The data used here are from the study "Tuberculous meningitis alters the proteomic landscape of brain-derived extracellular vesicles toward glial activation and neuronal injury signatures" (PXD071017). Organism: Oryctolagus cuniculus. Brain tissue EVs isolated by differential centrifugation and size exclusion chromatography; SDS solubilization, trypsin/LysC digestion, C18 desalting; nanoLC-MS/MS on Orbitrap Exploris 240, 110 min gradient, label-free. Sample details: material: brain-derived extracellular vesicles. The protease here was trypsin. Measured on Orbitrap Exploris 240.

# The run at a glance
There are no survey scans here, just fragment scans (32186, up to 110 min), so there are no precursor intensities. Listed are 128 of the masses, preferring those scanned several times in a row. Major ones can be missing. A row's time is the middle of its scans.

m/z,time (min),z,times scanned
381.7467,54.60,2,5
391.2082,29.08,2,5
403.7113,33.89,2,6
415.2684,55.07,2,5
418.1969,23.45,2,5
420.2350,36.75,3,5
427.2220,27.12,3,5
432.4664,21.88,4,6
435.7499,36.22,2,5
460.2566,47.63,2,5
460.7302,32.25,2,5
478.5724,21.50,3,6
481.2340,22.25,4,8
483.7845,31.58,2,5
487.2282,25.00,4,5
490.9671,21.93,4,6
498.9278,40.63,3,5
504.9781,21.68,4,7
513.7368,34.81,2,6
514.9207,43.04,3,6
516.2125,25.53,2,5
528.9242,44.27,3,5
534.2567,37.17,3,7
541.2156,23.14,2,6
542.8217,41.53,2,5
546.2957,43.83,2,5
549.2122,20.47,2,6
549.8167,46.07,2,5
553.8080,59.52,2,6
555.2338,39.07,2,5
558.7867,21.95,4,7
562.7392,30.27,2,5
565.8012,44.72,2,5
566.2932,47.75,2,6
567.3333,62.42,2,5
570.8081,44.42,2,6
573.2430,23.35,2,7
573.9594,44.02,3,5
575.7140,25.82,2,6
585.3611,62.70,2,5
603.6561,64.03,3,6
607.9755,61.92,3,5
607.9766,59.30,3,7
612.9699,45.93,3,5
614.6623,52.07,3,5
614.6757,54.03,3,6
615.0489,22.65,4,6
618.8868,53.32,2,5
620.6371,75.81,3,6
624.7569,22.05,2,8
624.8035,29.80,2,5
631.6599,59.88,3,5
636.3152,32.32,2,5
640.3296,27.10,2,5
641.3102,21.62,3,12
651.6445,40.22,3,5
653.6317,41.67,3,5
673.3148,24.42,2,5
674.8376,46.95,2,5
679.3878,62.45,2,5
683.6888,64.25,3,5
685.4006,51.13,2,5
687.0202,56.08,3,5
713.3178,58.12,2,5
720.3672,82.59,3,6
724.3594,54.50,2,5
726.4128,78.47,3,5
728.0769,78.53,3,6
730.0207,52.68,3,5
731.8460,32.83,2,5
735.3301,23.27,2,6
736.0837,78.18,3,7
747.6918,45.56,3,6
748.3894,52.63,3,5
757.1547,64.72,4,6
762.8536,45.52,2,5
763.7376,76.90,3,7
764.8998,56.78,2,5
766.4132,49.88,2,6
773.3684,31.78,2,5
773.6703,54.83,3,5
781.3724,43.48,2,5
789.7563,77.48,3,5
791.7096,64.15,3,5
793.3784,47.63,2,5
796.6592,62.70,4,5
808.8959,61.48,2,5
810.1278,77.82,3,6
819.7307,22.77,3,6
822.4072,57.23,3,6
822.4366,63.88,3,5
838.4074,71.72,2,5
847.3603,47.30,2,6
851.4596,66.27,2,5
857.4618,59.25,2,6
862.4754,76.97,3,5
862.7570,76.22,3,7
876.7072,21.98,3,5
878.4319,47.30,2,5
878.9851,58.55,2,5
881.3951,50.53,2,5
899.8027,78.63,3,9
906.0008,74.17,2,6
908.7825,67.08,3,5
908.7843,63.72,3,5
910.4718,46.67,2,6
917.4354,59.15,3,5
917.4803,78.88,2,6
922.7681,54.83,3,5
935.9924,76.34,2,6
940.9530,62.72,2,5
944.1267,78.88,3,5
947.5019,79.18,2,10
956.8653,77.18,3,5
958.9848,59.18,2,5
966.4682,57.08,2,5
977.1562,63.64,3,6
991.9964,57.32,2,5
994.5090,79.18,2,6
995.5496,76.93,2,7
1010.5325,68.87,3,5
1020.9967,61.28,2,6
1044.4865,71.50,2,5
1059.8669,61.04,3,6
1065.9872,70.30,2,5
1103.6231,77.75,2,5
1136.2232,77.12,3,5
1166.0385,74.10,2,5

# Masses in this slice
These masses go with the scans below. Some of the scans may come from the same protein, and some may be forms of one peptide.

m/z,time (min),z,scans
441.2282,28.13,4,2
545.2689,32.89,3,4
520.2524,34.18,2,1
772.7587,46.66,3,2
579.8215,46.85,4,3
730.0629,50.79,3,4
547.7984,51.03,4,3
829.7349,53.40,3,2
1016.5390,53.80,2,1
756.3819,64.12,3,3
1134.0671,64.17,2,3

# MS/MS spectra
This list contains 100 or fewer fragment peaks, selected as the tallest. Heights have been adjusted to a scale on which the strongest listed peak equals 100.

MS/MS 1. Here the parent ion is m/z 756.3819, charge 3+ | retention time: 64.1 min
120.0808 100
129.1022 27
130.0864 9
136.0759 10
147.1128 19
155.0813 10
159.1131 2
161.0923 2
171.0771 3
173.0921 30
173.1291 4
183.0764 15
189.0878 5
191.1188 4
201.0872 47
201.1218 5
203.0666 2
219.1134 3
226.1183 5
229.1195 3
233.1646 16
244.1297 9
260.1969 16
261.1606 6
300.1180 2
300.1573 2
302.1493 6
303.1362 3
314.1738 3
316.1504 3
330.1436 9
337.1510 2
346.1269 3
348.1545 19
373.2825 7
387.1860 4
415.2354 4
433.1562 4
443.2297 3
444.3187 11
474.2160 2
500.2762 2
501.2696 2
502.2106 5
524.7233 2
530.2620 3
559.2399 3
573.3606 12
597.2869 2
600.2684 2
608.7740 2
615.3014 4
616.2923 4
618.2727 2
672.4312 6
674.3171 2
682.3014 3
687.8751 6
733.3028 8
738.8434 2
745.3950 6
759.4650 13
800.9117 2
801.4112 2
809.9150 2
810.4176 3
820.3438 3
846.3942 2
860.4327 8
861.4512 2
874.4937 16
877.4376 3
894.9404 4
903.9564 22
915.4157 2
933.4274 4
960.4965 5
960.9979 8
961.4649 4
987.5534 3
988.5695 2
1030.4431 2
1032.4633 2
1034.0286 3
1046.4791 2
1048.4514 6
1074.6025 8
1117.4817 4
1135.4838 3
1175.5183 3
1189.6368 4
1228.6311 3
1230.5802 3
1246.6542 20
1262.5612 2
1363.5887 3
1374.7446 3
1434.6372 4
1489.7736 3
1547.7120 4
Peak labels:
120.0808,imm F
201.0872,b2
173.0921,a2
129.1022,y1-H2O
903.9564,y17^2
1246.6542,y12
348.1545,b3
147.1128,y1
874.4937,y8
260.1969,y2
233.1646,FL-CO internal
183.0764,b2-H2O
759.4650,y7
573.3606,y5
444.3187,y4
130.0864,y1-NH3
330.1436,b3-H2O
244.1297,DK internal
1074.6025,y10
860.4327,y16^2
960.9979,y18^2 M+1
373.2825,y3
745.3950,y14^2
261.1606,FL internal
687.8751,y13^2
672.4312,y6
960.4965,y18^2
189.0878,ST internal
201.1218,LS internal
894.9404,y17-H2O^2
387.1860,SVEA internal
433.1562,STED internal
173.1291,LS-CO internal
191.1188,AF-CO internal
1189.6368,y11
1489.7736,y14
229.1195,LD internal
316.1504,DSL internal
1228.6311,y12-H2O
443.2297,b4-H2O
1175.5183,b11-H2O
810.4176,y15^2 M+1
1034.0286,y19^2
346.1269,TED internal
219.1134,AF internal
530.2620,b5-H2O
314.1738,EAL internal
1374.7446,y13
171.0771,ST-H2O internal
161.0923,ST-CO internal
809.9150,y15^2
801.4112,y15-NH3^2
203.0666,DS internal
1262.5612,b12-H2O
300.1573,VEA internal
800.9117,y15-H2O^2
Candidate peptides:
1. EAFLSTEDKGDSLDSVEALIK (prob. 99%)
Protein: Spectrin alpha chain, non-erythrocytic 1 (SPTAN1, G1T346)

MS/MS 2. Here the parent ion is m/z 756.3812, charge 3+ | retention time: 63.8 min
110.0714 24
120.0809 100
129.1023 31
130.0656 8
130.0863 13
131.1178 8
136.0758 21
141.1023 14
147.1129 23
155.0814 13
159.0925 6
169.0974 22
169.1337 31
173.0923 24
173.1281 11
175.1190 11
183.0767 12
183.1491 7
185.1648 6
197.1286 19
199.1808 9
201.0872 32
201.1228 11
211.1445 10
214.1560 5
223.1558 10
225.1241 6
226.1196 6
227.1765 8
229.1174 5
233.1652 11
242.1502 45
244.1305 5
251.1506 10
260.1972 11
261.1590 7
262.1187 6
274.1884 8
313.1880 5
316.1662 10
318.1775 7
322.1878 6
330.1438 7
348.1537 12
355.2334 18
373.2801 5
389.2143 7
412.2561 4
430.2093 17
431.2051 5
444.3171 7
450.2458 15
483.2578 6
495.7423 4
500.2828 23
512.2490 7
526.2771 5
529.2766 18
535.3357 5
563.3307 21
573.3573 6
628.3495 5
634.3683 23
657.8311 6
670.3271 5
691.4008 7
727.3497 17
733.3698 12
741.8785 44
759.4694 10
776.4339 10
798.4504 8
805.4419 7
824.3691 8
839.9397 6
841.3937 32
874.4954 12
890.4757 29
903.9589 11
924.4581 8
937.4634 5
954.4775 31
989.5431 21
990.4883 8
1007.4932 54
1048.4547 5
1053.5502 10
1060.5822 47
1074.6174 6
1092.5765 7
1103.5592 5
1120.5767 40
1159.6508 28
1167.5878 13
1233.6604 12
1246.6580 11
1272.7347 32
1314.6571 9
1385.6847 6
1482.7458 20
The same precursor as scan 1 and at about the same time. Shared peaks include scan 1's y3, y4, y5, y7, y8, y10, y12 and y17^2.
Peak labels:
120.0809,imm F
201.0872,b2
129.1023,y1-H2O
173.0923,a2
147.1129,y1
130.0863,y1-NH3
348.1537,b3
874.4954,y8
183.0767,b2-H2O
260.1972,y2
1246.6580,y12
903.9589,y17^2
759.4694,y7
444.3171,y4
330.1438,b3-H2O
573.3573,y5
1074.6174,y10
373.2801,y3
Candidate peptides:
1. EAFLSTEDKGDSLDSVEALIK (prob. 99%)
Protein: Spectrin alpha chain, non-erythrocytic 1 (SPTAN1, G1T346)
Probable second peptide in the scan: HIAQLAGNSDLILPVPAFNVINGGSHAGNK [z=4] - b2 251.1506, y3 318.1775, b3 322.1878, y4 389.2143, b4 450.2458, y5 526.2771, b5 563.3307, b6 634.3683, y7 670.3271, y8 727.3497, y9 841.3937, y10 954.4775, b10 1007.4932, y11 1053.5502, b11 1120.5767, y12 1167.5878, b12 1233.6604, y13 1314.6571, y14 1385.6847, y15 1482.7458

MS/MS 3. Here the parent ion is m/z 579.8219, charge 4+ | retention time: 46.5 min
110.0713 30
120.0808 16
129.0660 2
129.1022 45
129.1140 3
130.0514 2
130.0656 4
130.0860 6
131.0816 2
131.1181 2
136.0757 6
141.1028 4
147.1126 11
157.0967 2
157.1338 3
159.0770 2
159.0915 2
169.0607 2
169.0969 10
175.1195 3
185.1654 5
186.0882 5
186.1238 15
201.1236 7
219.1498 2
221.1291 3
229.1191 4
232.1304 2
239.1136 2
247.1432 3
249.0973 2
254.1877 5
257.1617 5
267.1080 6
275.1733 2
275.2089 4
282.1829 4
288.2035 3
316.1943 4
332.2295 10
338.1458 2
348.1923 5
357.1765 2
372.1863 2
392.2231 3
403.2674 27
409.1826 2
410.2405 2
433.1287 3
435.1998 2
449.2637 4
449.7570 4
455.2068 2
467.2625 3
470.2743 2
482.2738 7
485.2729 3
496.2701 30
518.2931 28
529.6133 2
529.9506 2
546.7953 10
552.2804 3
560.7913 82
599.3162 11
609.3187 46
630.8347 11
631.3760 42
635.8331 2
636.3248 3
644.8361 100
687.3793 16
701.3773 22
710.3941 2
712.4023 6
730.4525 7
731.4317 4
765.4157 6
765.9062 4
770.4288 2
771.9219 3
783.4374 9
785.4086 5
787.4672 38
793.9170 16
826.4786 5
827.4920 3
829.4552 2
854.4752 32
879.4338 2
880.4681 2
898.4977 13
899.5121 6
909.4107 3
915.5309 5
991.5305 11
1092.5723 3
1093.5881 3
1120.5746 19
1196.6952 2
Peak labels:
644.8361,b12^2
560.7913,b10^2
609.3187,b11^2
129.1022,y1-H2O
631.3760,y6
787.4672,y8
854.4752,b8
110.0713,imm H
496.2701,b9^2
518.2931,y5
403.2674,y4
701.3773,b13^2
1120.5746,b10
793.9170,b15^2
186.1238,GK internal
898.4977,y9-NH3
147.1126,y1
599.3162,b5
991.5305,b9
169.0969,PA internal
332.2295,y3
783.4374,b7
201.1236,LD-CO internal
730.4525,y7
130.0860,y1-NH3
712.4023,b6
267.1080,HE internal
765.4157,b14^2
257.1617,AGK internal
826.4786,a8
785.4086,b15-NH3^2
348.1923,b6-NH3^2
186.0882,QG internal
915.5309,y9
275.2089,y2
449.2637,y9-H2O^2
229.1191,LD internal
449.7570,y9-NH3^2
141.1028,PA-CO internal
282.1829,PAI internal
316.1943,y6^2
636.3248,b12-NH3^2
552.2804,b10-NH3^2
129.1140,a1
467.2625,PAIQG internal
392.2231,b7^2
635.8331,b12-H2O^2
435.1998,AHEP internal
470.2743,b4
410.2405,PAIQ internal
529.9506,b15^3 M+1
157.0967,GV internal
249.0973,HE-H2O internal
1196.6952,y12
129.0660,AG internal
338.1458,AHE internal
372.1863,DAGK internal
357.1765,LDAG internal
529.6133,b15^3
239.1136,HE-CO internal
409.1826,AAHE internal
Candidate peptides:
1. RLEAELAAHEPAIQGVLDAGKK (prob. 99%)
Protein: Spectrin alpha chain, non-erythrocytic 1 (SPTAN1, G1T346)

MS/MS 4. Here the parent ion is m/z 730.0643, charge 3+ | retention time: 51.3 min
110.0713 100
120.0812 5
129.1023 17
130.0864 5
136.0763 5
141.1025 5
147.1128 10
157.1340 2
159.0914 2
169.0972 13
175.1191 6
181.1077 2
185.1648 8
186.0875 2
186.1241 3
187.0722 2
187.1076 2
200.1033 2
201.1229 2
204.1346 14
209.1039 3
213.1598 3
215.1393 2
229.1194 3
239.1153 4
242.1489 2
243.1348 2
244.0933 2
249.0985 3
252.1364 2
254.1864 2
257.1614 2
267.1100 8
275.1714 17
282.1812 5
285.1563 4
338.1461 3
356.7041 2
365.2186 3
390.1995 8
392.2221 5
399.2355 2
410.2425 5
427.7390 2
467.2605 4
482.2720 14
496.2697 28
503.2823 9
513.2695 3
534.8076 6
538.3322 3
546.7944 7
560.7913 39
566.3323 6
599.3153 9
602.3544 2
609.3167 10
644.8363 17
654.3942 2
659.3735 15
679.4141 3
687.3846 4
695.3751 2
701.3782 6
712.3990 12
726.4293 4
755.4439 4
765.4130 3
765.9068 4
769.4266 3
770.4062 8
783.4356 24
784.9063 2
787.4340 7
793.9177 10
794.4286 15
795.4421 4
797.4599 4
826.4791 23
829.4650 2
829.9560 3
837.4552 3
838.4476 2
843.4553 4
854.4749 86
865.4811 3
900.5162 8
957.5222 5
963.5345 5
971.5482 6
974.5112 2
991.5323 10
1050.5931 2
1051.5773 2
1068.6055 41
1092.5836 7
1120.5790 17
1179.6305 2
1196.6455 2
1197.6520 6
Relative to scan 3, the neutral mass is about 128.09 Da lighter. The peaks in common include that scan's b10, b10^2, b11^2, b12^2, b13^2, b14^2, b15^2 and y1. Shifted by that mass: that scan's y5 to 390.1995 (y4 here), y6 to 503.2823 (y5 here), y7 to 602.3544 (y6 here), y8 to 659.3735 (y7 here), y9 to 787.4340 (y8 here).
Peak labels:
110.0713,imm H
854.4749,b8
1068.6055,y11
560.7913,b10^2
496.2697,b9^2
783.4356,b7
826.4791,a8
644.8363,b12^2
1120.5790,b10
129.1023,y1-H2O
275.1714,y3
659.3735,y7
204.1346,y2
169.0972,PA internal
712.3990,b6
147.1128,y1
991.5323,b9
793.9177,b15^2
609.3167,b11^2
503.2823,y5
599.3153,b5
770.4062,y8-NH3
390.1995,y4
900.5162,y9
267.1100,HE internal
185.1648,VL-CO internal
1092.5836,a10
787.4340,y8
701.3782,b13^2
566.3323,PAIQGV internal
971.5482,y10
534.8076,y11^2
1197.6520,y12
141.1025,PA-CO internal
410.2425,PAIQ internal
130.0864,y1-NH3
282.1812,PAI internal
392.2221,b7^2
963.5345,a9
755.4439,a7
467.2605,PAIQG internal
795.4421,y16^2
843.4553,b16^2
285.1563,QGV internal
239.1153,HE-CO internal
765.4130,b14^2
769.4266,y8-H2O
213.1598,VL internal
186.1241,y2-H2O
249.0985,HE-H2O internal
209.1039,AH internal
338.1461,AHE internal
837.4552,b8-NH3
229.1194,LD internal
602.3544,y6
244.0933,DAG internal
399.2355,b3
215.1393,LE-CO internal
1051.5773,y11-NH3
1050.5931,y11-H2O
974.5112,b9-NH3
257.1614,y3-H2O
695.3751,b6-NH3
181.1077,AH-CO internal
201.1229,LD-CO internal
243.1348,LE internal
427.7390,b8^2
1179.6305,y12-H2O
186.0875,QG internal
784.9063,b15-H2O^2
242.1489,IQ internal
187.0722,DA internal
356.7041,b6^2
187.1076,y2-NH3
Candidate peptides:
1. RLEAELAAHEPAIQGVLDAGK (prob. 99%)
Protein: Spectrin alpha chain, non-erythrocytic 1 (SPTAN1, G1T346)

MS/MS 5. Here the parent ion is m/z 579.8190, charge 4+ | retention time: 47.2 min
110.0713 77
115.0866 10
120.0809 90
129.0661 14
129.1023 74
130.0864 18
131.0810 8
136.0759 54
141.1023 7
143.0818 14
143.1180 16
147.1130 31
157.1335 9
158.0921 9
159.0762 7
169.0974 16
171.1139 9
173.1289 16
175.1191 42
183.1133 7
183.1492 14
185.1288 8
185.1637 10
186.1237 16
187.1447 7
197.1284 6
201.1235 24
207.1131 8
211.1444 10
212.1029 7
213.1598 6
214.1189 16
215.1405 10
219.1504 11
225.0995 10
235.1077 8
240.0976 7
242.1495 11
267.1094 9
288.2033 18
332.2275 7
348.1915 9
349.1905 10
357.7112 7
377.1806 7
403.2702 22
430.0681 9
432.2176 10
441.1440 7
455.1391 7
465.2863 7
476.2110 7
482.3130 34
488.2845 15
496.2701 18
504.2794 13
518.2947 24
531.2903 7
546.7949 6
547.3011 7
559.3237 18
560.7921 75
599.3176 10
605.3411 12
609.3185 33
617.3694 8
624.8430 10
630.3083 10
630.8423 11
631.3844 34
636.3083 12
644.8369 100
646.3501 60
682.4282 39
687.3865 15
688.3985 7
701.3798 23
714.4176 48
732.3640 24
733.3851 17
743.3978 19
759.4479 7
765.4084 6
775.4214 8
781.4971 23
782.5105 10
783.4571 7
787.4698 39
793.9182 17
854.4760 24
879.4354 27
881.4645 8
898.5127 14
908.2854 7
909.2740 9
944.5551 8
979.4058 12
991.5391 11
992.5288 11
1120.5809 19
Same precursor as scan 3. Recurring here: scan 3's b14^2, b15^2, y1, y3, y4, y5, y6 and y8.
Peak labels:
644.8369,b12^2
110.0713,imm H
560.7921,b10^2
129.1023,y1-H2O
787.4698,y8
631.3844,y6
609.3185,b11^2
147.1130,y1
854.4760,b8
518.2947,y5
701.3798,b13^2
403.2702,y4
1120.5809,b10
496.2701,b9^2
130.0864,y1-NH3
793.9182,b15^2
991.5391,b9
599.3176,b5
348.1915,b6-NH3^2
332.2275,y3
765.4084,b14^2
Candidate peptides:
1. RLEAELAAHEPAIQGVLDAGKK (prob. 99%)
Protein: Spectrin alpha chain, non-erythrocytic 1 (SPTAN1, G1T346)
Probable second peptide in the scan: KIDGDTIIFSNVQER [z=3] - y1 175.1191, y4 531.2903, b6 630.3083, y6 732.3640, b7 743.3978, y7 879.4354

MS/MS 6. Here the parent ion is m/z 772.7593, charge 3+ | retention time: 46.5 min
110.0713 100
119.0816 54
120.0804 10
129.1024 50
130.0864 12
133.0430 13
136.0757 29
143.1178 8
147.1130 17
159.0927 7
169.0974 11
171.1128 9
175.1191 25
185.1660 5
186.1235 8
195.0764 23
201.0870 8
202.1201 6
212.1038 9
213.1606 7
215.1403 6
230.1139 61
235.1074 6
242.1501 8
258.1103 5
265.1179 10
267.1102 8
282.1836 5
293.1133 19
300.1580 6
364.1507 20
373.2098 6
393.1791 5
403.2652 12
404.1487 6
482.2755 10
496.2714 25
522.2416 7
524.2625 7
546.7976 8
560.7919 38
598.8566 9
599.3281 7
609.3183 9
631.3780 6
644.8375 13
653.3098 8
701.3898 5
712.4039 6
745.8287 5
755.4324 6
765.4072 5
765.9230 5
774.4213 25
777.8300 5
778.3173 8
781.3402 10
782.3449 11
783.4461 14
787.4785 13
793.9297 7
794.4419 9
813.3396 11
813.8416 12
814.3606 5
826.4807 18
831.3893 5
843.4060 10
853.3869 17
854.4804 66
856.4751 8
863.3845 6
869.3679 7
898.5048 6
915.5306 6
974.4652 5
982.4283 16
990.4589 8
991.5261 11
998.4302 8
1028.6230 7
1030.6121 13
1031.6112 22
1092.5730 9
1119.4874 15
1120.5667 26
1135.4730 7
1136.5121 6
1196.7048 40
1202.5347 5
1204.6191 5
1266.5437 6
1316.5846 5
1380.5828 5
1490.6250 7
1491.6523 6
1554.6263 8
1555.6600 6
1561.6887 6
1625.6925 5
The same neutral mass as scan 3, at another charge and at about the same time. The peaks in common include that scan's b14^2, b15^2, y1, y4, y6, y8, y9 and y12.
Peak labels:
110.0713,imm H
854.4804,b8
129.1024,y1-H2O
1196.7048,y12
560.7919,b10^2
1120.5667,b10
496.2714,b9^2
826.4807,a8
147.1130,y1
783.4461,b7
787.4785,y8
644.8375,b12^2
403.2652,y4
130.0864,y1-NH3
991.5261,b9
609.3183,b11^2
598.8566,y12^2
794.4419,y16-NH3^2
1028.6230,y10
793.9297,b15^2
898.5048,y9-NH3
631.3780,y6
712.4039,b6
915.5306,y9
300.1580,b5^2
765.4072,b14^2
282.1836,PAI internal
701.3898,b13^2
Candidate peptides:
1. RLEAELAAHEPAIQGVLDAGKK (prob. 99%)
Protein: Spectrin alpha chain, non-erythrocytic 1 (SPTAN1, G1T346)
Probable second peptide in the scan: TQYEAVASSNM[+15.9949]HEAEEWYR [z=3] - y1 175.1191, b2 230.1139, b3 393.1791, y3 524.2625, y4 653.3098, y5 782.3449, y6 853.3869, y7 982.4283, y8 1119.4874, y12 1554.6263

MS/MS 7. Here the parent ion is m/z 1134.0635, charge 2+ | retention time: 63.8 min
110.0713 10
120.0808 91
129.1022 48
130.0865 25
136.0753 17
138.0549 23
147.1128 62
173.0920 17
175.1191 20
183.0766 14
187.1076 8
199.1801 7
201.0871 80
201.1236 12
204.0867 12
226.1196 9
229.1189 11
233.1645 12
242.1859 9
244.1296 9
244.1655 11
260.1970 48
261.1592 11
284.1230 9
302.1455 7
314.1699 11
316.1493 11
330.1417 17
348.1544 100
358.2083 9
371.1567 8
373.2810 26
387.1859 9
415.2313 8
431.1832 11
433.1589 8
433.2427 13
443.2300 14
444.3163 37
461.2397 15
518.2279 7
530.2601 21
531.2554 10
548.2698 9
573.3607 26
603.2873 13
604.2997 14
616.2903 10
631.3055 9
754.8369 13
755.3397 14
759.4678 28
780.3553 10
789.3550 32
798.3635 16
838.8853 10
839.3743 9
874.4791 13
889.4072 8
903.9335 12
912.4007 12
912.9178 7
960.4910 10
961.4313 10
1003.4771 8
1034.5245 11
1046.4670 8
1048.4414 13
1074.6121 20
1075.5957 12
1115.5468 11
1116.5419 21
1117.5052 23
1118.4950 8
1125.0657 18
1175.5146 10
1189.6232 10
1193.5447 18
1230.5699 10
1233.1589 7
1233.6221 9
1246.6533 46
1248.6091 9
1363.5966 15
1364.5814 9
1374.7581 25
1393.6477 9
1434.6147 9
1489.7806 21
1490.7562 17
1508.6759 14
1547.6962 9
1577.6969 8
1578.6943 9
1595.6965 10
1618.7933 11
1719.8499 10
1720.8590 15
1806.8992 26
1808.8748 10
Same neutral mass as scan 2, at another charge and at about the same time. Recurring here: that scan's y2, y3, y4, y5, y7, y8, y10 and y12.
Peak labels:
348.1544,b3
120.0808,imm F
201.0871,b2
147.1128,y1
260.1970,y2
129.1022,y1-H2O
1246.6533,y12
444.3163,y4
789.3550,b15-H2O^2
759.4678,y7
1806.8992,y17
573.3607,y5
373.2810,y3
130.0865,y1-NH3
1374.7581,y13
530.2601,b5-H2O
1489.7806,y14
1074.6121,y10
1193.5447,b11
1125.0657,precursor-H2O^2
330.1417,b3-H2O
173.0920,a2
798.3635,b15^2
1720.8590,y16 M+1
461.2397,b4
443.2300,b4-H2O
183.0766,b2-H2O
1508.6759,b14
755.3397,b14^2 M+1
433.2427,a4
754.8369,b14^2
874.4791,y8
201.1236,LS internal
233.1645,FL-CO internal
912.4007,b17^2
1618.7933,y15
229.1189,LD internal
261.1592,FL internal
316.1493,DSL internal
314.1699,EAL internal
1719.8499,y16
960.4910,y18^2
1189.6232,y11
1595.6965,b15
1175.5146,b11-H2O
838.8853,b16-H2O^2
1578.6943,b15-NH3
1393.6477,b13
839.3743,b16-NH3^2
242.1859,y2-H2O
387.1859,SVEA internal
631.3055,b6-H2O
244.1296,DK internal
548.2698,b5
433.1589,STED internal
1577.6969,b15-H2O
187.1076,SV internal
1003.4771,b9-H2O
Candidate peptides:
1. EAFLSTEDKGDSLDSVEALIK (prob. 99%)
Protein: Spectrin alpha chain, non-erythrocytic 1 (SPTAN1, G1T346)

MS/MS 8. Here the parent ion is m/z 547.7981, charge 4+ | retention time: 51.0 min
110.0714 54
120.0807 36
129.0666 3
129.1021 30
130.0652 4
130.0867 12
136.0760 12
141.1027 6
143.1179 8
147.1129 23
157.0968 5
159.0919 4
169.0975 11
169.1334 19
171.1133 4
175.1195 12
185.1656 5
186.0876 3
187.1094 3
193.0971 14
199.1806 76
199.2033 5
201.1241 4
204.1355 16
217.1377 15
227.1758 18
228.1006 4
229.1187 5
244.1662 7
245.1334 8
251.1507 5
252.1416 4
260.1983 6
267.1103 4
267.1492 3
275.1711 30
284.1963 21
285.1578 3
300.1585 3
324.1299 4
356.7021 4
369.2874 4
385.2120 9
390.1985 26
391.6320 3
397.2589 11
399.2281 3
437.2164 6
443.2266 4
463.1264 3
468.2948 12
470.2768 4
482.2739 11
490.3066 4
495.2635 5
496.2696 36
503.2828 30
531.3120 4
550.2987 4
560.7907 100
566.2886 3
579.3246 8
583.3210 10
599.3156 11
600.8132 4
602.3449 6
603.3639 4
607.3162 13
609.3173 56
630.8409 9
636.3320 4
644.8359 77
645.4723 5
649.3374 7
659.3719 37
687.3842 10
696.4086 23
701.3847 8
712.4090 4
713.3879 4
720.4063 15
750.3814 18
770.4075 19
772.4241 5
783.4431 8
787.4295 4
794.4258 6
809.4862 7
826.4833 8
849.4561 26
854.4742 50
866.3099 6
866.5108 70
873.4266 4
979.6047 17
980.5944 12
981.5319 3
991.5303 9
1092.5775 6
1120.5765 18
The same neutral mass as scan 4, in a different charge state and at about the same time. The peaks in common include that scan's y1, y2, y3, y4, y5, y6, y7 and y8.
Peak labels:
560.7907,b10^2
644.8359,b12^2
609.3173,b11^2
110.0714,imm H
854.4742,b8
659.3719,y7
496.2696,b9^2
503.2828,y5
129.1021,y1-H2O
275.1711,y3
390.1985,y4
147.1129,y1
770.4075,y8-NH3
1120.5765,b10
204.1355,y2
130.0867,y1-NH3
599.3156,b5
169.0975,PA internal
991.5303,b9
385.2120,y8-H2O^2
783.4431,b7
701.3847,b13^2
826.4833,a8
1092.5775,a10
602.3449,y6
141.1027,PA-CO internal
229.1187,LD internal
157.0968,GV internal
201.1241,LD-CO internal
470.2768,b4
267.1103,HE internal
787.4295,y8
252.1416,y5^2
356.7021,b6^2
300.1585,b5^2
186.0876,QG internal
187.1094,y2-NH3
129.0666,AG internal
285.1578,QGV internal
Candidate peptides:
1. RLEAELAAHEPAIQGVLDAGK (prob. 99%)
Protein: Spectrin alpha chain, non-erythrocytic 1 (SPTAN1, G1T346)
Probable second peptide in the scan: ILGLLDAHLK [z=2] - b2 227.1758, y2 260.1983, b3 284.1963, y3 397.2589, y4 468.2948, y5 583.3210, y6 696.4086, y7 809.4862, y8 866.5108

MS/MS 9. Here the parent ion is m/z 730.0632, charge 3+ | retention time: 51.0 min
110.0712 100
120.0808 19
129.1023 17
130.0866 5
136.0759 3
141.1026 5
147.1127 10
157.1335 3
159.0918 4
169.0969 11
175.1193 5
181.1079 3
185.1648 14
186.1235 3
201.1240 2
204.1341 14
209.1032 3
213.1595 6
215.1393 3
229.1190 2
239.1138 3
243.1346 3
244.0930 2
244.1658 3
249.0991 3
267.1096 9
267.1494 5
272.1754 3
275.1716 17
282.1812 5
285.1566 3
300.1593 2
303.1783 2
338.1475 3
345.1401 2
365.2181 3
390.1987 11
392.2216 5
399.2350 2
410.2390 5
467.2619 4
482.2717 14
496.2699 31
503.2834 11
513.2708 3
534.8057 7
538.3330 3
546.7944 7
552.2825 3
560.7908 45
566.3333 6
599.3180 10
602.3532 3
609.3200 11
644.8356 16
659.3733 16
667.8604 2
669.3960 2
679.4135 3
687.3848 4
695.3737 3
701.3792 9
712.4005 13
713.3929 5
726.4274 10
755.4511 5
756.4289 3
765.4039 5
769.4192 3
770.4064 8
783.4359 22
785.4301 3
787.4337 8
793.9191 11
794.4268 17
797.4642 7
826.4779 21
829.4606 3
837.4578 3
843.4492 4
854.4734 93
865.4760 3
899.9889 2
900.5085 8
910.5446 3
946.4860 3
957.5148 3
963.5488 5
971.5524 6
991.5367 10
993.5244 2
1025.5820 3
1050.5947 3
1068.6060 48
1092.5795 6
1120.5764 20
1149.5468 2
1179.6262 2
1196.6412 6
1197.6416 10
Same precursor as scan 4 and at about the same time. Recurring here: that scan's y6, y7, y8, y9, y10, y11, y11^2 and y12.
Peak labels:
110.0712,imm H
854.4734,b8
1068.6060,y11
560.7908,b10^2
496.2699,b9^2
783.4359,b7
826.4779,a8
1120.5764,b10
129.1023,y1-H2O
275.1716,y3
794.4268,b15^2 M+1
644.8356,b12^2
659.3733,y7
185.1648,VL-CO internal
204.1341,y2
712.4005,b6
169.0969,PA internal
793.9191,b15^2
390.1987,y4
503.2834,y5
609.3200,b11^2
147.1127,y1
1197.6416,y12
599.3180,b5
991.5367,b9
701.3792,b13^2
267.1096,HE internal
787.4337,y8
770.4064,y8-NH3
900.5085,y9
534.8057,y11^2
566.3333,PAIQGV internal
1092.5795,a10
213.1595,VL internal
971.5524,y10
392.2216,b7^2
130.0866,y1-NH3
765.4039,b14^2
141.1026,PA-CO internal
410.2390,PAIQ internal
282.1812,PAI internal
843.4492,b16^2
467.2619,PAIQG internal
285.1566,QGV internal
215.1393,LE-CO internal
769.4192,y8-H2O
243.1346,LE internal
249.0991,HE-H2O internal
602.3532,y6
1050.5947,y11-H2O
239.1138,HE-CO internal
957.5148,b18^2
181.1079,AH-CO internal
209.1032,AH internal
186.1235,y2-H2O
338.1475,AHE internal
552.2825,b10-NH3^2
695.3737,b6-NH3
399.2350,b3
229.1190,LD internal
667.8604,y13^2
201.1240,LD-CO internal
244.0930,DAG internal
300.1593,b5^2
899.9889,b17^2
Candidate peptides:
1. RLEAELAAHEPAIQGVLDAGK (prob. 99%)
Protein: Spectrin alpha chain, non-erythrocytic 1 (SPTAN1, G1T346)

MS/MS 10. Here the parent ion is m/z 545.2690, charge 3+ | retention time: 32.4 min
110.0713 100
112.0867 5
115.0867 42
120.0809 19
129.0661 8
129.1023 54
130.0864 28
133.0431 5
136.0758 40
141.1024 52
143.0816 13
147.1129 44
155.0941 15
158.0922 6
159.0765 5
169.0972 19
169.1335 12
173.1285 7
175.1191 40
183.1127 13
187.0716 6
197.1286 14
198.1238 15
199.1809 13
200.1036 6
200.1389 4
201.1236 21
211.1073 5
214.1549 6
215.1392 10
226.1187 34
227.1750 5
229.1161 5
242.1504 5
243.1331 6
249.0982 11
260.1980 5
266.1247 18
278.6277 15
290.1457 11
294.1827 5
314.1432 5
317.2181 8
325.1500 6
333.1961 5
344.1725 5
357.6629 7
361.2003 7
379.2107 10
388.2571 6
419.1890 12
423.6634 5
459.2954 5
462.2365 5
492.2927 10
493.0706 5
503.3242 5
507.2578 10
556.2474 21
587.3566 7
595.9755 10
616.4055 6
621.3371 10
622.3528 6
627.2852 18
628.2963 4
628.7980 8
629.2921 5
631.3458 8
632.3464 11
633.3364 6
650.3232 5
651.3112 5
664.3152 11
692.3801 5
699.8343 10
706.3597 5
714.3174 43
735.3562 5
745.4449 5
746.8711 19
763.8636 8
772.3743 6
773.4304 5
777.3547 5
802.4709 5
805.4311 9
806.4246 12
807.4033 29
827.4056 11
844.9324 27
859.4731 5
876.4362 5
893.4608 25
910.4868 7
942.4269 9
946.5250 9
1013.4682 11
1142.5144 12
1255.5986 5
Peak labels:
110.0713,imm H
714.3174,y6
175.1191,y1
807.4033,b7
556.2474,y4
627.2852,y5
266.1247,b2
278.6277,y4^2
419.1890,y3
1142.5144,y10
664.3152,b12-NH3^2
1013.4682,y9
290.1457,y2
249.0982,b2-NH3
827.4056,y7
379.2107,b3
492.2927,b4
621.3371,b5
942.4269,y8
361.2003,b3-H2O
357.6629,y6^2
158.0922,y1-NH3
692.3801,b6
1255.5986,y11
112.0867,imm R-NH3
314.1432,y5^2
628.2963,y11^2
Candidate peptides:
1. HQLLEADISAHEDR (prob. 99%)
Protein: Spectrin alpha chain, non-erythrocytic 1 (SPTAN1, G1T346)

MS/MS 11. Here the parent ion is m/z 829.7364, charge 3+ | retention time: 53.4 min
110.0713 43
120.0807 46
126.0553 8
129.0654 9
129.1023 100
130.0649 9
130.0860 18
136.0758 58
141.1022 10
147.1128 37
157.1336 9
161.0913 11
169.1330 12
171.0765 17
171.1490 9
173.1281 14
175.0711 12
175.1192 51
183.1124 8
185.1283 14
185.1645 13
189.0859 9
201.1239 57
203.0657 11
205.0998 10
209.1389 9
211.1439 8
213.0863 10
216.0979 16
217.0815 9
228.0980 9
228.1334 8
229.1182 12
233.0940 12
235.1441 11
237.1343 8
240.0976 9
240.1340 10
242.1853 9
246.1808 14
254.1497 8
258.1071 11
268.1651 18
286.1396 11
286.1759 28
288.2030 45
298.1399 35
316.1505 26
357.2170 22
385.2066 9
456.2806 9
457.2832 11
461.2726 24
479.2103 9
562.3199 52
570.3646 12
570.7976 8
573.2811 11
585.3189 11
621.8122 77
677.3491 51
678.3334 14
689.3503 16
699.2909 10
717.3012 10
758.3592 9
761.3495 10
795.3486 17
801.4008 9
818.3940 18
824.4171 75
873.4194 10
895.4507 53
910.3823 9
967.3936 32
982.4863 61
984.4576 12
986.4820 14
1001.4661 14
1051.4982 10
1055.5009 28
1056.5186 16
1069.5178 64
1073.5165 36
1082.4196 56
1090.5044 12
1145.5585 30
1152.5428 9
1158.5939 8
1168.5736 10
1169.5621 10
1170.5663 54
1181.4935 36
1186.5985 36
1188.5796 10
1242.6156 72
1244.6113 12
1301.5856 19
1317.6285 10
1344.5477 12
Peak labels:
129.1023,y1-H2O
824.4171,y7
1069.5178,y10
982.4863,y9
1170.5663,y11
895.4507,y8
562.3199,y5
677.3491,y6
120.0807,imm F
147.1128,y1
1073.5165,b10
1186.5985,b11
298.1399,LN[+0.9840]S-H2O internal
1055.5009,b10-H2O
316.1505,LN[+0.9840]S internal
461.2726,y4
357.2170,b3
130.0860,y1-NH3
986.4820,b9
246.1808,y2
585.3189,b5
1168.5736,b11-H2O
1051.4982,y10-H2O
1169.5621,b11-NH3
1317.6285,b12
242.1853,b2
1152.5428,y11-H2O
Candidate peptides:
1. LKDLN[+0.9840]SQADSLMTSSAFDTSQVK (prob. 90%)
Protein: Spectrin alpha chain, non-erythrocytic 1 (SPTAN1, G1T346)

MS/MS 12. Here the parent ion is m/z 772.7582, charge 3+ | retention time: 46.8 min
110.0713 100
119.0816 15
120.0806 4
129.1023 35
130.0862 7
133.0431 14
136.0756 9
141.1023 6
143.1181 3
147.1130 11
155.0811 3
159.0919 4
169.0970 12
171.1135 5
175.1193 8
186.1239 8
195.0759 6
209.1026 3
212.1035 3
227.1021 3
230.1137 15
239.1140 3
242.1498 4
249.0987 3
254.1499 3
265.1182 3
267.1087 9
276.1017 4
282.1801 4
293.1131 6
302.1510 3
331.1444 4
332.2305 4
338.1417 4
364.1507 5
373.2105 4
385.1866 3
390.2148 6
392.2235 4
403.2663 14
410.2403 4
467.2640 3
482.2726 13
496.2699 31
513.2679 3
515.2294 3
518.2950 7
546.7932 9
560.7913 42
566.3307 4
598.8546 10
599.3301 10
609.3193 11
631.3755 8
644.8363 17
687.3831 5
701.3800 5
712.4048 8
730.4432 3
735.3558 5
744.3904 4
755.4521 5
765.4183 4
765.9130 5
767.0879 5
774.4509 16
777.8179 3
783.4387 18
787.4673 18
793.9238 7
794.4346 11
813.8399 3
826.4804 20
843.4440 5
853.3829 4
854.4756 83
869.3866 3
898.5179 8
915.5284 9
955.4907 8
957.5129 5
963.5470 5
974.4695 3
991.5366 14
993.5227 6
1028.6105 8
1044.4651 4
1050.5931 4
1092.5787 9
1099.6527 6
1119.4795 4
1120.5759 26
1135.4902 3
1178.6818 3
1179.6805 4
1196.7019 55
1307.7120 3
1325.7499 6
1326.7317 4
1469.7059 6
Same precursor as scan 6 and at about the same time. Recurring here: scan 6's y1, y4, y6, y8, y9, y10, y12 and y12^2.
Peak labels:
110.0713,imm H
854.4756,b8
1196.7019,y12
560.7913,b10^2
129.1023,y1-H2O
496.2699,b9^2
1120.5759,b10
826.4804,a8
787.4673,y8
783.4387,b7
644.8363,b12^2
991.5366,b9
403.2663,y4
169.0970,PA internal
609.3193,b11^2
794.4346,y16-NH3^2
147.1130,y1
598.8546,y12^2
915.5284,y9
1092.5787,a10
267.1087,HE internal
186.1239,GK internal
1028.6105,y10
712.4048,b6
631.3755,y6
793.9238,b15^2
130.0862,y1-NH3
518.2950,y5
1099.6527,y11
1325.7499,y13
141.1023,PA-CO internal
701.3800,b13^2
957.5129,b18^2
767.0879,precursor-NH3^3
843.4440,b16^2
765.9130,b14^2 M+1
282.1801,PAI internal
1179.6805,y12-NH3
392.2235,b7^2
332.2305,y3
242.1498,IQ internal
410.2403,PAIQ internal
765.4183,b14^2
566.3307,PAIQGV internal
239.1140,HE-CO internal
249.0987,HE-H2O internal
467.2640,PAIQG internal
209.1026,AH internal
730.4432,y7
1178.6818,y12-H2O
227.1021,EP internal
Candidate peptides:
1. RLEAELAAHEPAIQGVLDAGKK (prob. 99%)
Protein: Spectrin alpha chain, non-erythrocytic 1 (SPTAN1, G1T346)
Probable second peptide in the scan: LGC[+57.0215]PGFTLPEC[+57.0215]KPNPVEGGASK [z=3] - b2 171.1135, b3 331.1444, y8 744.3904, y10 955.4907, y14 1469.7059

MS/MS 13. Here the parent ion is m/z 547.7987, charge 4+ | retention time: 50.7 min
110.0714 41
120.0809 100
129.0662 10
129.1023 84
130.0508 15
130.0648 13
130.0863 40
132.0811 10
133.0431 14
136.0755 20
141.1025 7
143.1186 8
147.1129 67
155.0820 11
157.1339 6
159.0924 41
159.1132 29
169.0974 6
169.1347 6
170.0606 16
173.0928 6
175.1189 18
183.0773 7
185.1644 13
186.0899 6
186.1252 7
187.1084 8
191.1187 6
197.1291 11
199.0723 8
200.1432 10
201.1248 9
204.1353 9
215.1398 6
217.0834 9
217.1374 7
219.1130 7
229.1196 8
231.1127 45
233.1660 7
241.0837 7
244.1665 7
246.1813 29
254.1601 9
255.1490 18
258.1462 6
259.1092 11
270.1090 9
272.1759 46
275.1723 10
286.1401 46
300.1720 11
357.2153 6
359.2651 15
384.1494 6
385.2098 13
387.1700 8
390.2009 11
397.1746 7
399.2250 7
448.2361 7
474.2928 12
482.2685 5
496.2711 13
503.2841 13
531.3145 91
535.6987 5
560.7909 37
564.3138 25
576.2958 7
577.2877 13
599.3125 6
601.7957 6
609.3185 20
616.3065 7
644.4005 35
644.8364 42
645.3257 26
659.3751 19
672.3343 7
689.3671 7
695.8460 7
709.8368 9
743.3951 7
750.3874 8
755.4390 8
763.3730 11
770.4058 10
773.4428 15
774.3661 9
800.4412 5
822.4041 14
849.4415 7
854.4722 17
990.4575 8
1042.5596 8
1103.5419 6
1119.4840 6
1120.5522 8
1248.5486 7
The same neutral mass as scan 9, at another charge and at about the same time. Recurring here: that scan's b11^2, b12^2, y1, y2, y3, y4, y5 and y7.
Peak labels:
129.1023,y1-H2O
147.1129,y1
644.8364,b12^2
110.0714,imm H
130.0863,y1-NH3
560.7909,b10^2
609.3185,b11^2
659.3751,y7
854.4722,b8
503.2841,y5
496.2711,b9^2
385.2098,y8-H2O^2
390.2009,y4
770.4058,y8-NH3
275.1723,y3
204.1353,y2
187.1084,y2-NH3
186.1252,y2-H2O
399.2250,VLDA internal
258.1462,y3-NH3
191.1187,b3-H2O^2
599.3125,b5
1103.5419,b10-NH3
Candidate peptides:
1. RLEAELAAHEPAIQGVLDAGK (prob. 99%)
Protein: Spectrin alpha chain, non-erythrocytic 1 (SPTAN1, G1T346)

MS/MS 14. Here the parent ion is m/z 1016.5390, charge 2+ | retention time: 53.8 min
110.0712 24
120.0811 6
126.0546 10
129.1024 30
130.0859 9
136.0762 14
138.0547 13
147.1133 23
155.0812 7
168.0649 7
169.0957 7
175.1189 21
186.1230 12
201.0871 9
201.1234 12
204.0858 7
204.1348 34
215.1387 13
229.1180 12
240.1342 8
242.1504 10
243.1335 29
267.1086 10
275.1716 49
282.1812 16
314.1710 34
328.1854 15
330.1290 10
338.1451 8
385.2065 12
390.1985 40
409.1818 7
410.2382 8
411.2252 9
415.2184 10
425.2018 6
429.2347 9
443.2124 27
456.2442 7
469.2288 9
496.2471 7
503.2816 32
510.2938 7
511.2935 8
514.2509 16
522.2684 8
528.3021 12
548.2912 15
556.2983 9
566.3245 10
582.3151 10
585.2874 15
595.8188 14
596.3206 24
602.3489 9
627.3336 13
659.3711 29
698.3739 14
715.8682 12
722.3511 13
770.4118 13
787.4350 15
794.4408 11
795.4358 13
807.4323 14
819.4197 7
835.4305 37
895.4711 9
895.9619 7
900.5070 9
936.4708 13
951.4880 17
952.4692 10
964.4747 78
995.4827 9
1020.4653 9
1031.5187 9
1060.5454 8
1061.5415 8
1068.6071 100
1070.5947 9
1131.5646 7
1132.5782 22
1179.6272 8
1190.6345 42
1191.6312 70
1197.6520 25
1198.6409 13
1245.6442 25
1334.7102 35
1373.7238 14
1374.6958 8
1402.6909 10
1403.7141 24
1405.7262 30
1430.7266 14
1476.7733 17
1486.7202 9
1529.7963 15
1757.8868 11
Against scan 8, the neutral mass is about 156.10 Da lighter. Shared peaks include scan 8's y1, y2, y3, y4, y5, y6, y7 and y8. Moved by the same mass: that scan's b4 to 314.1710 (b3 here), b5 to 443.2124 (b4 here), b7 to 627.3336 (b6 here), b8 to 698.3739 (b7 here), b9 to 835.4305 (b8 here).
Peak labels:
1068.6071,y11
964.4747,b9
275.1716,y3
390.1985,y4
835.4305,b8
1334.7102,y13
204.1348,y2
314.1710,b3
503.2816,y5
129.1024,y1-H2O
1405.7262,y14
243.1335,b2
659.3711,y7
443.2124,b4
1245.6442,b12
1197.6520,y12
110.0712,imm H
147.1133,y1
1132.5782,b11
1476.7733,y15
951.4880,y19-NH3^2
282.1812,PAI internal
787.4350,y8
1529.7963,b15
328.1854,VLD internal
698.3739,b7
1373.7238,b13
807.4323,a8
1430.7266,b14
770.4118,y8-NH3
215.1387,a2
627.3336,b6
795.4358,y16^2
229.1180,LD internal
385.2065,AELA internal
528.3021,a5
201.1234,LD-CO internal
186.1230,y2-H2O
715.8682,b14^2
1757.8868,b17
415.2184,a4
267.1086,HE internal
242.1504,IQ internal
330.1290,EAE internal
900.5070,y9
201.0871,EA internal
411.2252,EPAI internal
556.2983,b5
895.4711,y18^2
130.0859,y1-NH3
602.3489,y6
338.1451,AHE internal
410.2382,PAIQ internal
1061.5415,b10
1179.6272,y12-H2O
522.2684,b10-H2O^2
169.0957,PA internal
409.1818,AAHE internal
425.2018,b4-H2O
Candidate peptides:
1. LEAELAAHEPAIQGVLDAGK (prob. 99%)
Protein: Spectrin alpha chain, non-erythrocytic 1 (SPTAN1, G1T346)

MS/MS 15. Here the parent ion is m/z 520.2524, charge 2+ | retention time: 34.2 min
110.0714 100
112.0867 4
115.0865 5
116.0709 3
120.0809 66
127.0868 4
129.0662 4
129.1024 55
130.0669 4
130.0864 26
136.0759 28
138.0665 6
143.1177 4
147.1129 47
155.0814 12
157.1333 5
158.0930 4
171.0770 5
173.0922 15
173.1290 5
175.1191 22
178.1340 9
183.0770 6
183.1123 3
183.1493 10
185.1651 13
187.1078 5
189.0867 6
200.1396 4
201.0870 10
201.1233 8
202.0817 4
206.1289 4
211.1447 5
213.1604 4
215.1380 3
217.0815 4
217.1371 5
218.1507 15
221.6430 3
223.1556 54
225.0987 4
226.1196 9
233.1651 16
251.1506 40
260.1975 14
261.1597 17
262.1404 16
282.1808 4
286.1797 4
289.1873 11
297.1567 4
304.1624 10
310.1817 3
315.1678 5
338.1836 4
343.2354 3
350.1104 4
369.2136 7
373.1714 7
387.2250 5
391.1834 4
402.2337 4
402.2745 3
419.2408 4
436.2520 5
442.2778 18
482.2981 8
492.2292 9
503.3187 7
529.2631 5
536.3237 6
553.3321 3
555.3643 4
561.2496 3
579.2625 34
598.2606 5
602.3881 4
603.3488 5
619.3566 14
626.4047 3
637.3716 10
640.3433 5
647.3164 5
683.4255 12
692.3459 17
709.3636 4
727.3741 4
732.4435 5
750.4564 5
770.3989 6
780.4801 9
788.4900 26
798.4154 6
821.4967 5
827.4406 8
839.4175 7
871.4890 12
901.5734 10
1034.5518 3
Relative to scan 7, this peptide measures about 1227.62 Da lighter. The peaks in common include scan 7's b2 and y1. Shifted by that mass: that scan's y16 to 492.2292 (y4 here), y17 to 579.2625 (y5 here).
Peak labels:
120.0809,imm F
129.1024,y1-H2O
147.1129,y1
579.2625,y5
130.0864,y1-NH3
692.3459,y6
262.1404,y2
173.0922,a2
201.0870,b2
492.2292,y4
373.1714,y3-H2O
839.4175,y7
183.0770,b2-H2O
391.1834,y3
561.2496,y5-H2O
Candidate peptides:
1. EAFLSTEDK (prob. 99%)
Protein: Spectrin alpha chain, non-erythrocytic 1 (SPTAN1, G1T346)
Probable second peptide in the scan: HLSVVTLAAK [z=2] - y2 218.1507, b2 251.1506, y3 289.1873, b3 338.1836, y4 402.2745, y5 503.3187, b5 536.3237, y6 602.3881, b6 637.3716, b7 750.4564, y8 788.4900, y9 901.5734

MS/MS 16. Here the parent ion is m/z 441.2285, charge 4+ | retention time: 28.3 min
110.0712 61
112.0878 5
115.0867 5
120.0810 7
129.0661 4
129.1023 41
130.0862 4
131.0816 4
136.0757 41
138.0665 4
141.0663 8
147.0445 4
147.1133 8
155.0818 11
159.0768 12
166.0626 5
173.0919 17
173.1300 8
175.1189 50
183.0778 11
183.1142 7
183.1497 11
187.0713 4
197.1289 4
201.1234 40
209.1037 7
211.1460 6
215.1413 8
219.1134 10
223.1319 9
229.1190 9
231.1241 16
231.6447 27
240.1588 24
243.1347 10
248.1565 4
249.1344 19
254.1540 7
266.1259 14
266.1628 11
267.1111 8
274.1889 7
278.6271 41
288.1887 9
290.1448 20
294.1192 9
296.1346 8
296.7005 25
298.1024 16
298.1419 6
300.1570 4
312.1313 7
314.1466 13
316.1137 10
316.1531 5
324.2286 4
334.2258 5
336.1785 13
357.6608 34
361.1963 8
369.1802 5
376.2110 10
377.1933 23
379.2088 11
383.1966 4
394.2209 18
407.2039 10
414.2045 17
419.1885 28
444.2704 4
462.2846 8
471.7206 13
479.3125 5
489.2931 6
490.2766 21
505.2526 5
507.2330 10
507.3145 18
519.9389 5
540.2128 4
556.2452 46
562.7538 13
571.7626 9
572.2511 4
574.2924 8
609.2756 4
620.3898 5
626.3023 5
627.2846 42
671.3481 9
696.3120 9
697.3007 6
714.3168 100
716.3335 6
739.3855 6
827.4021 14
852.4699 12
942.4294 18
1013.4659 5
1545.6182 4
Compared with scan 10, the neutral mass is about 128.10 Da heavier. The peaks in common include scan 10's y4^2, y5, y5^2, y6, y6^2, y7, y8 and y9. Moved by the same mass: that scan's b2 to 394.2209 (b3 here), b4 to 620.3898 (b5 here).
Peak labels:
714.3168,y6
110.0712,imm H
175.1189,y1
556.2452,y4
627.2846,y5
278.6271,y4^2
201.1234,IS internal
357.6608,y6^2
419.1885,y3
377.1933,b3-NH3
490.2766,b4-NH3
290.1448,y2
249.1344,b2-NH3
394.2209,b3
942.4294,y8
414.2045,y7^2
298.1024,EAD-H2O internal
827.4021,y7
266.1259,HQ internal
471.7206,y8^2
562.7538,y10-H2O^2
314.1466,y5^2
159.0768,SA internal
379.2088,b10^3
266.1628,b2
316.1137,EAD internal
243.1347,LE internal
376.2110,b3-H2O
507.2330,y9^2
696.3120,y6-H2O
571.7626,y10^2
229.1190,DI internal
267.1111,HE internal
296.1346,SAH internal
215.1413,LE-CO internal
141.0663,SA-H2O internal
173.1300,IS-CO internal
254.1540,b4^2
209.1037,AH internal
183.1142,IS-H2O internal
489.2931,b4-H2O
298.1419,DIS-H2O internal
112.0878,imm R-NH3
1013.4659,y9
316.1531,DIS internal
620.3898,b5
187.0713,AD internal
300.1570,ADI internal
609.2756,y5-H2O
131.0816,SA-CO internal
Candidate peptides:
1. KHQLLEADISAHEDR (prob. 99%)
Protein: Spectrin alpha chain, non-erythrocytic 1 (SPTAN1, G1T346)

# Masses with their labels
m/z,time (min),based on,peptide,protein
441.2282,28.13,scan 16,KHQLLEADISAHEDR,SPTAN1
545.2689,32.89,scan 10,HQLLEADISAHEDR,SPTAN1
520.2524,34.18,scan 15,EAFLSTEDK,SPTAN1
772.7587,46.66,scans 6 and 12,RLEAELAAHEPAIQGVLDAGKK,SPTAN1
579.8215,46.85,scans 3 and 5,RLEAELAAHEPAIQGVLDAGKK,SPTAN1
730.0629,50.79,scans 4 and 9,RLEAELAAHEPAIQGVLDAGK,SPTAN1
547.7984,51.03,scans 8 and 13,RLEAELAAHEPAIQGVLDAGK,SPTAN1
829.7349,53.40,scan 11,LKDLN[+0.9840]SQADSLMTSSAFDTSQVK,SPTAN1
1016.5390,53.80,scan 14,LEAELAAHEPAIQGVLDAGK,SPTAN1
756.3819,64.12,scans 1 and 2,EAFLSTEDKGDSLDSVEALIK,SPTAN1
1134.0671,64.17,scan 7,EAFLSTEDKGDSLDSVEALIK,SPTAN1

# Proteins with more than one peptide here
- Scans 1, 2, 3, 4, 5, 6, 7, 8, 9, 10, 11, 12, 13, 14, 15 and 16: 8 peptides of Spectrin alpha chain, non-erythrocytic 1 (SPTAN1, G1T346). These scans cover residues 1508-1528, 1747-1784 and 1856-1877 of its 2541 residues.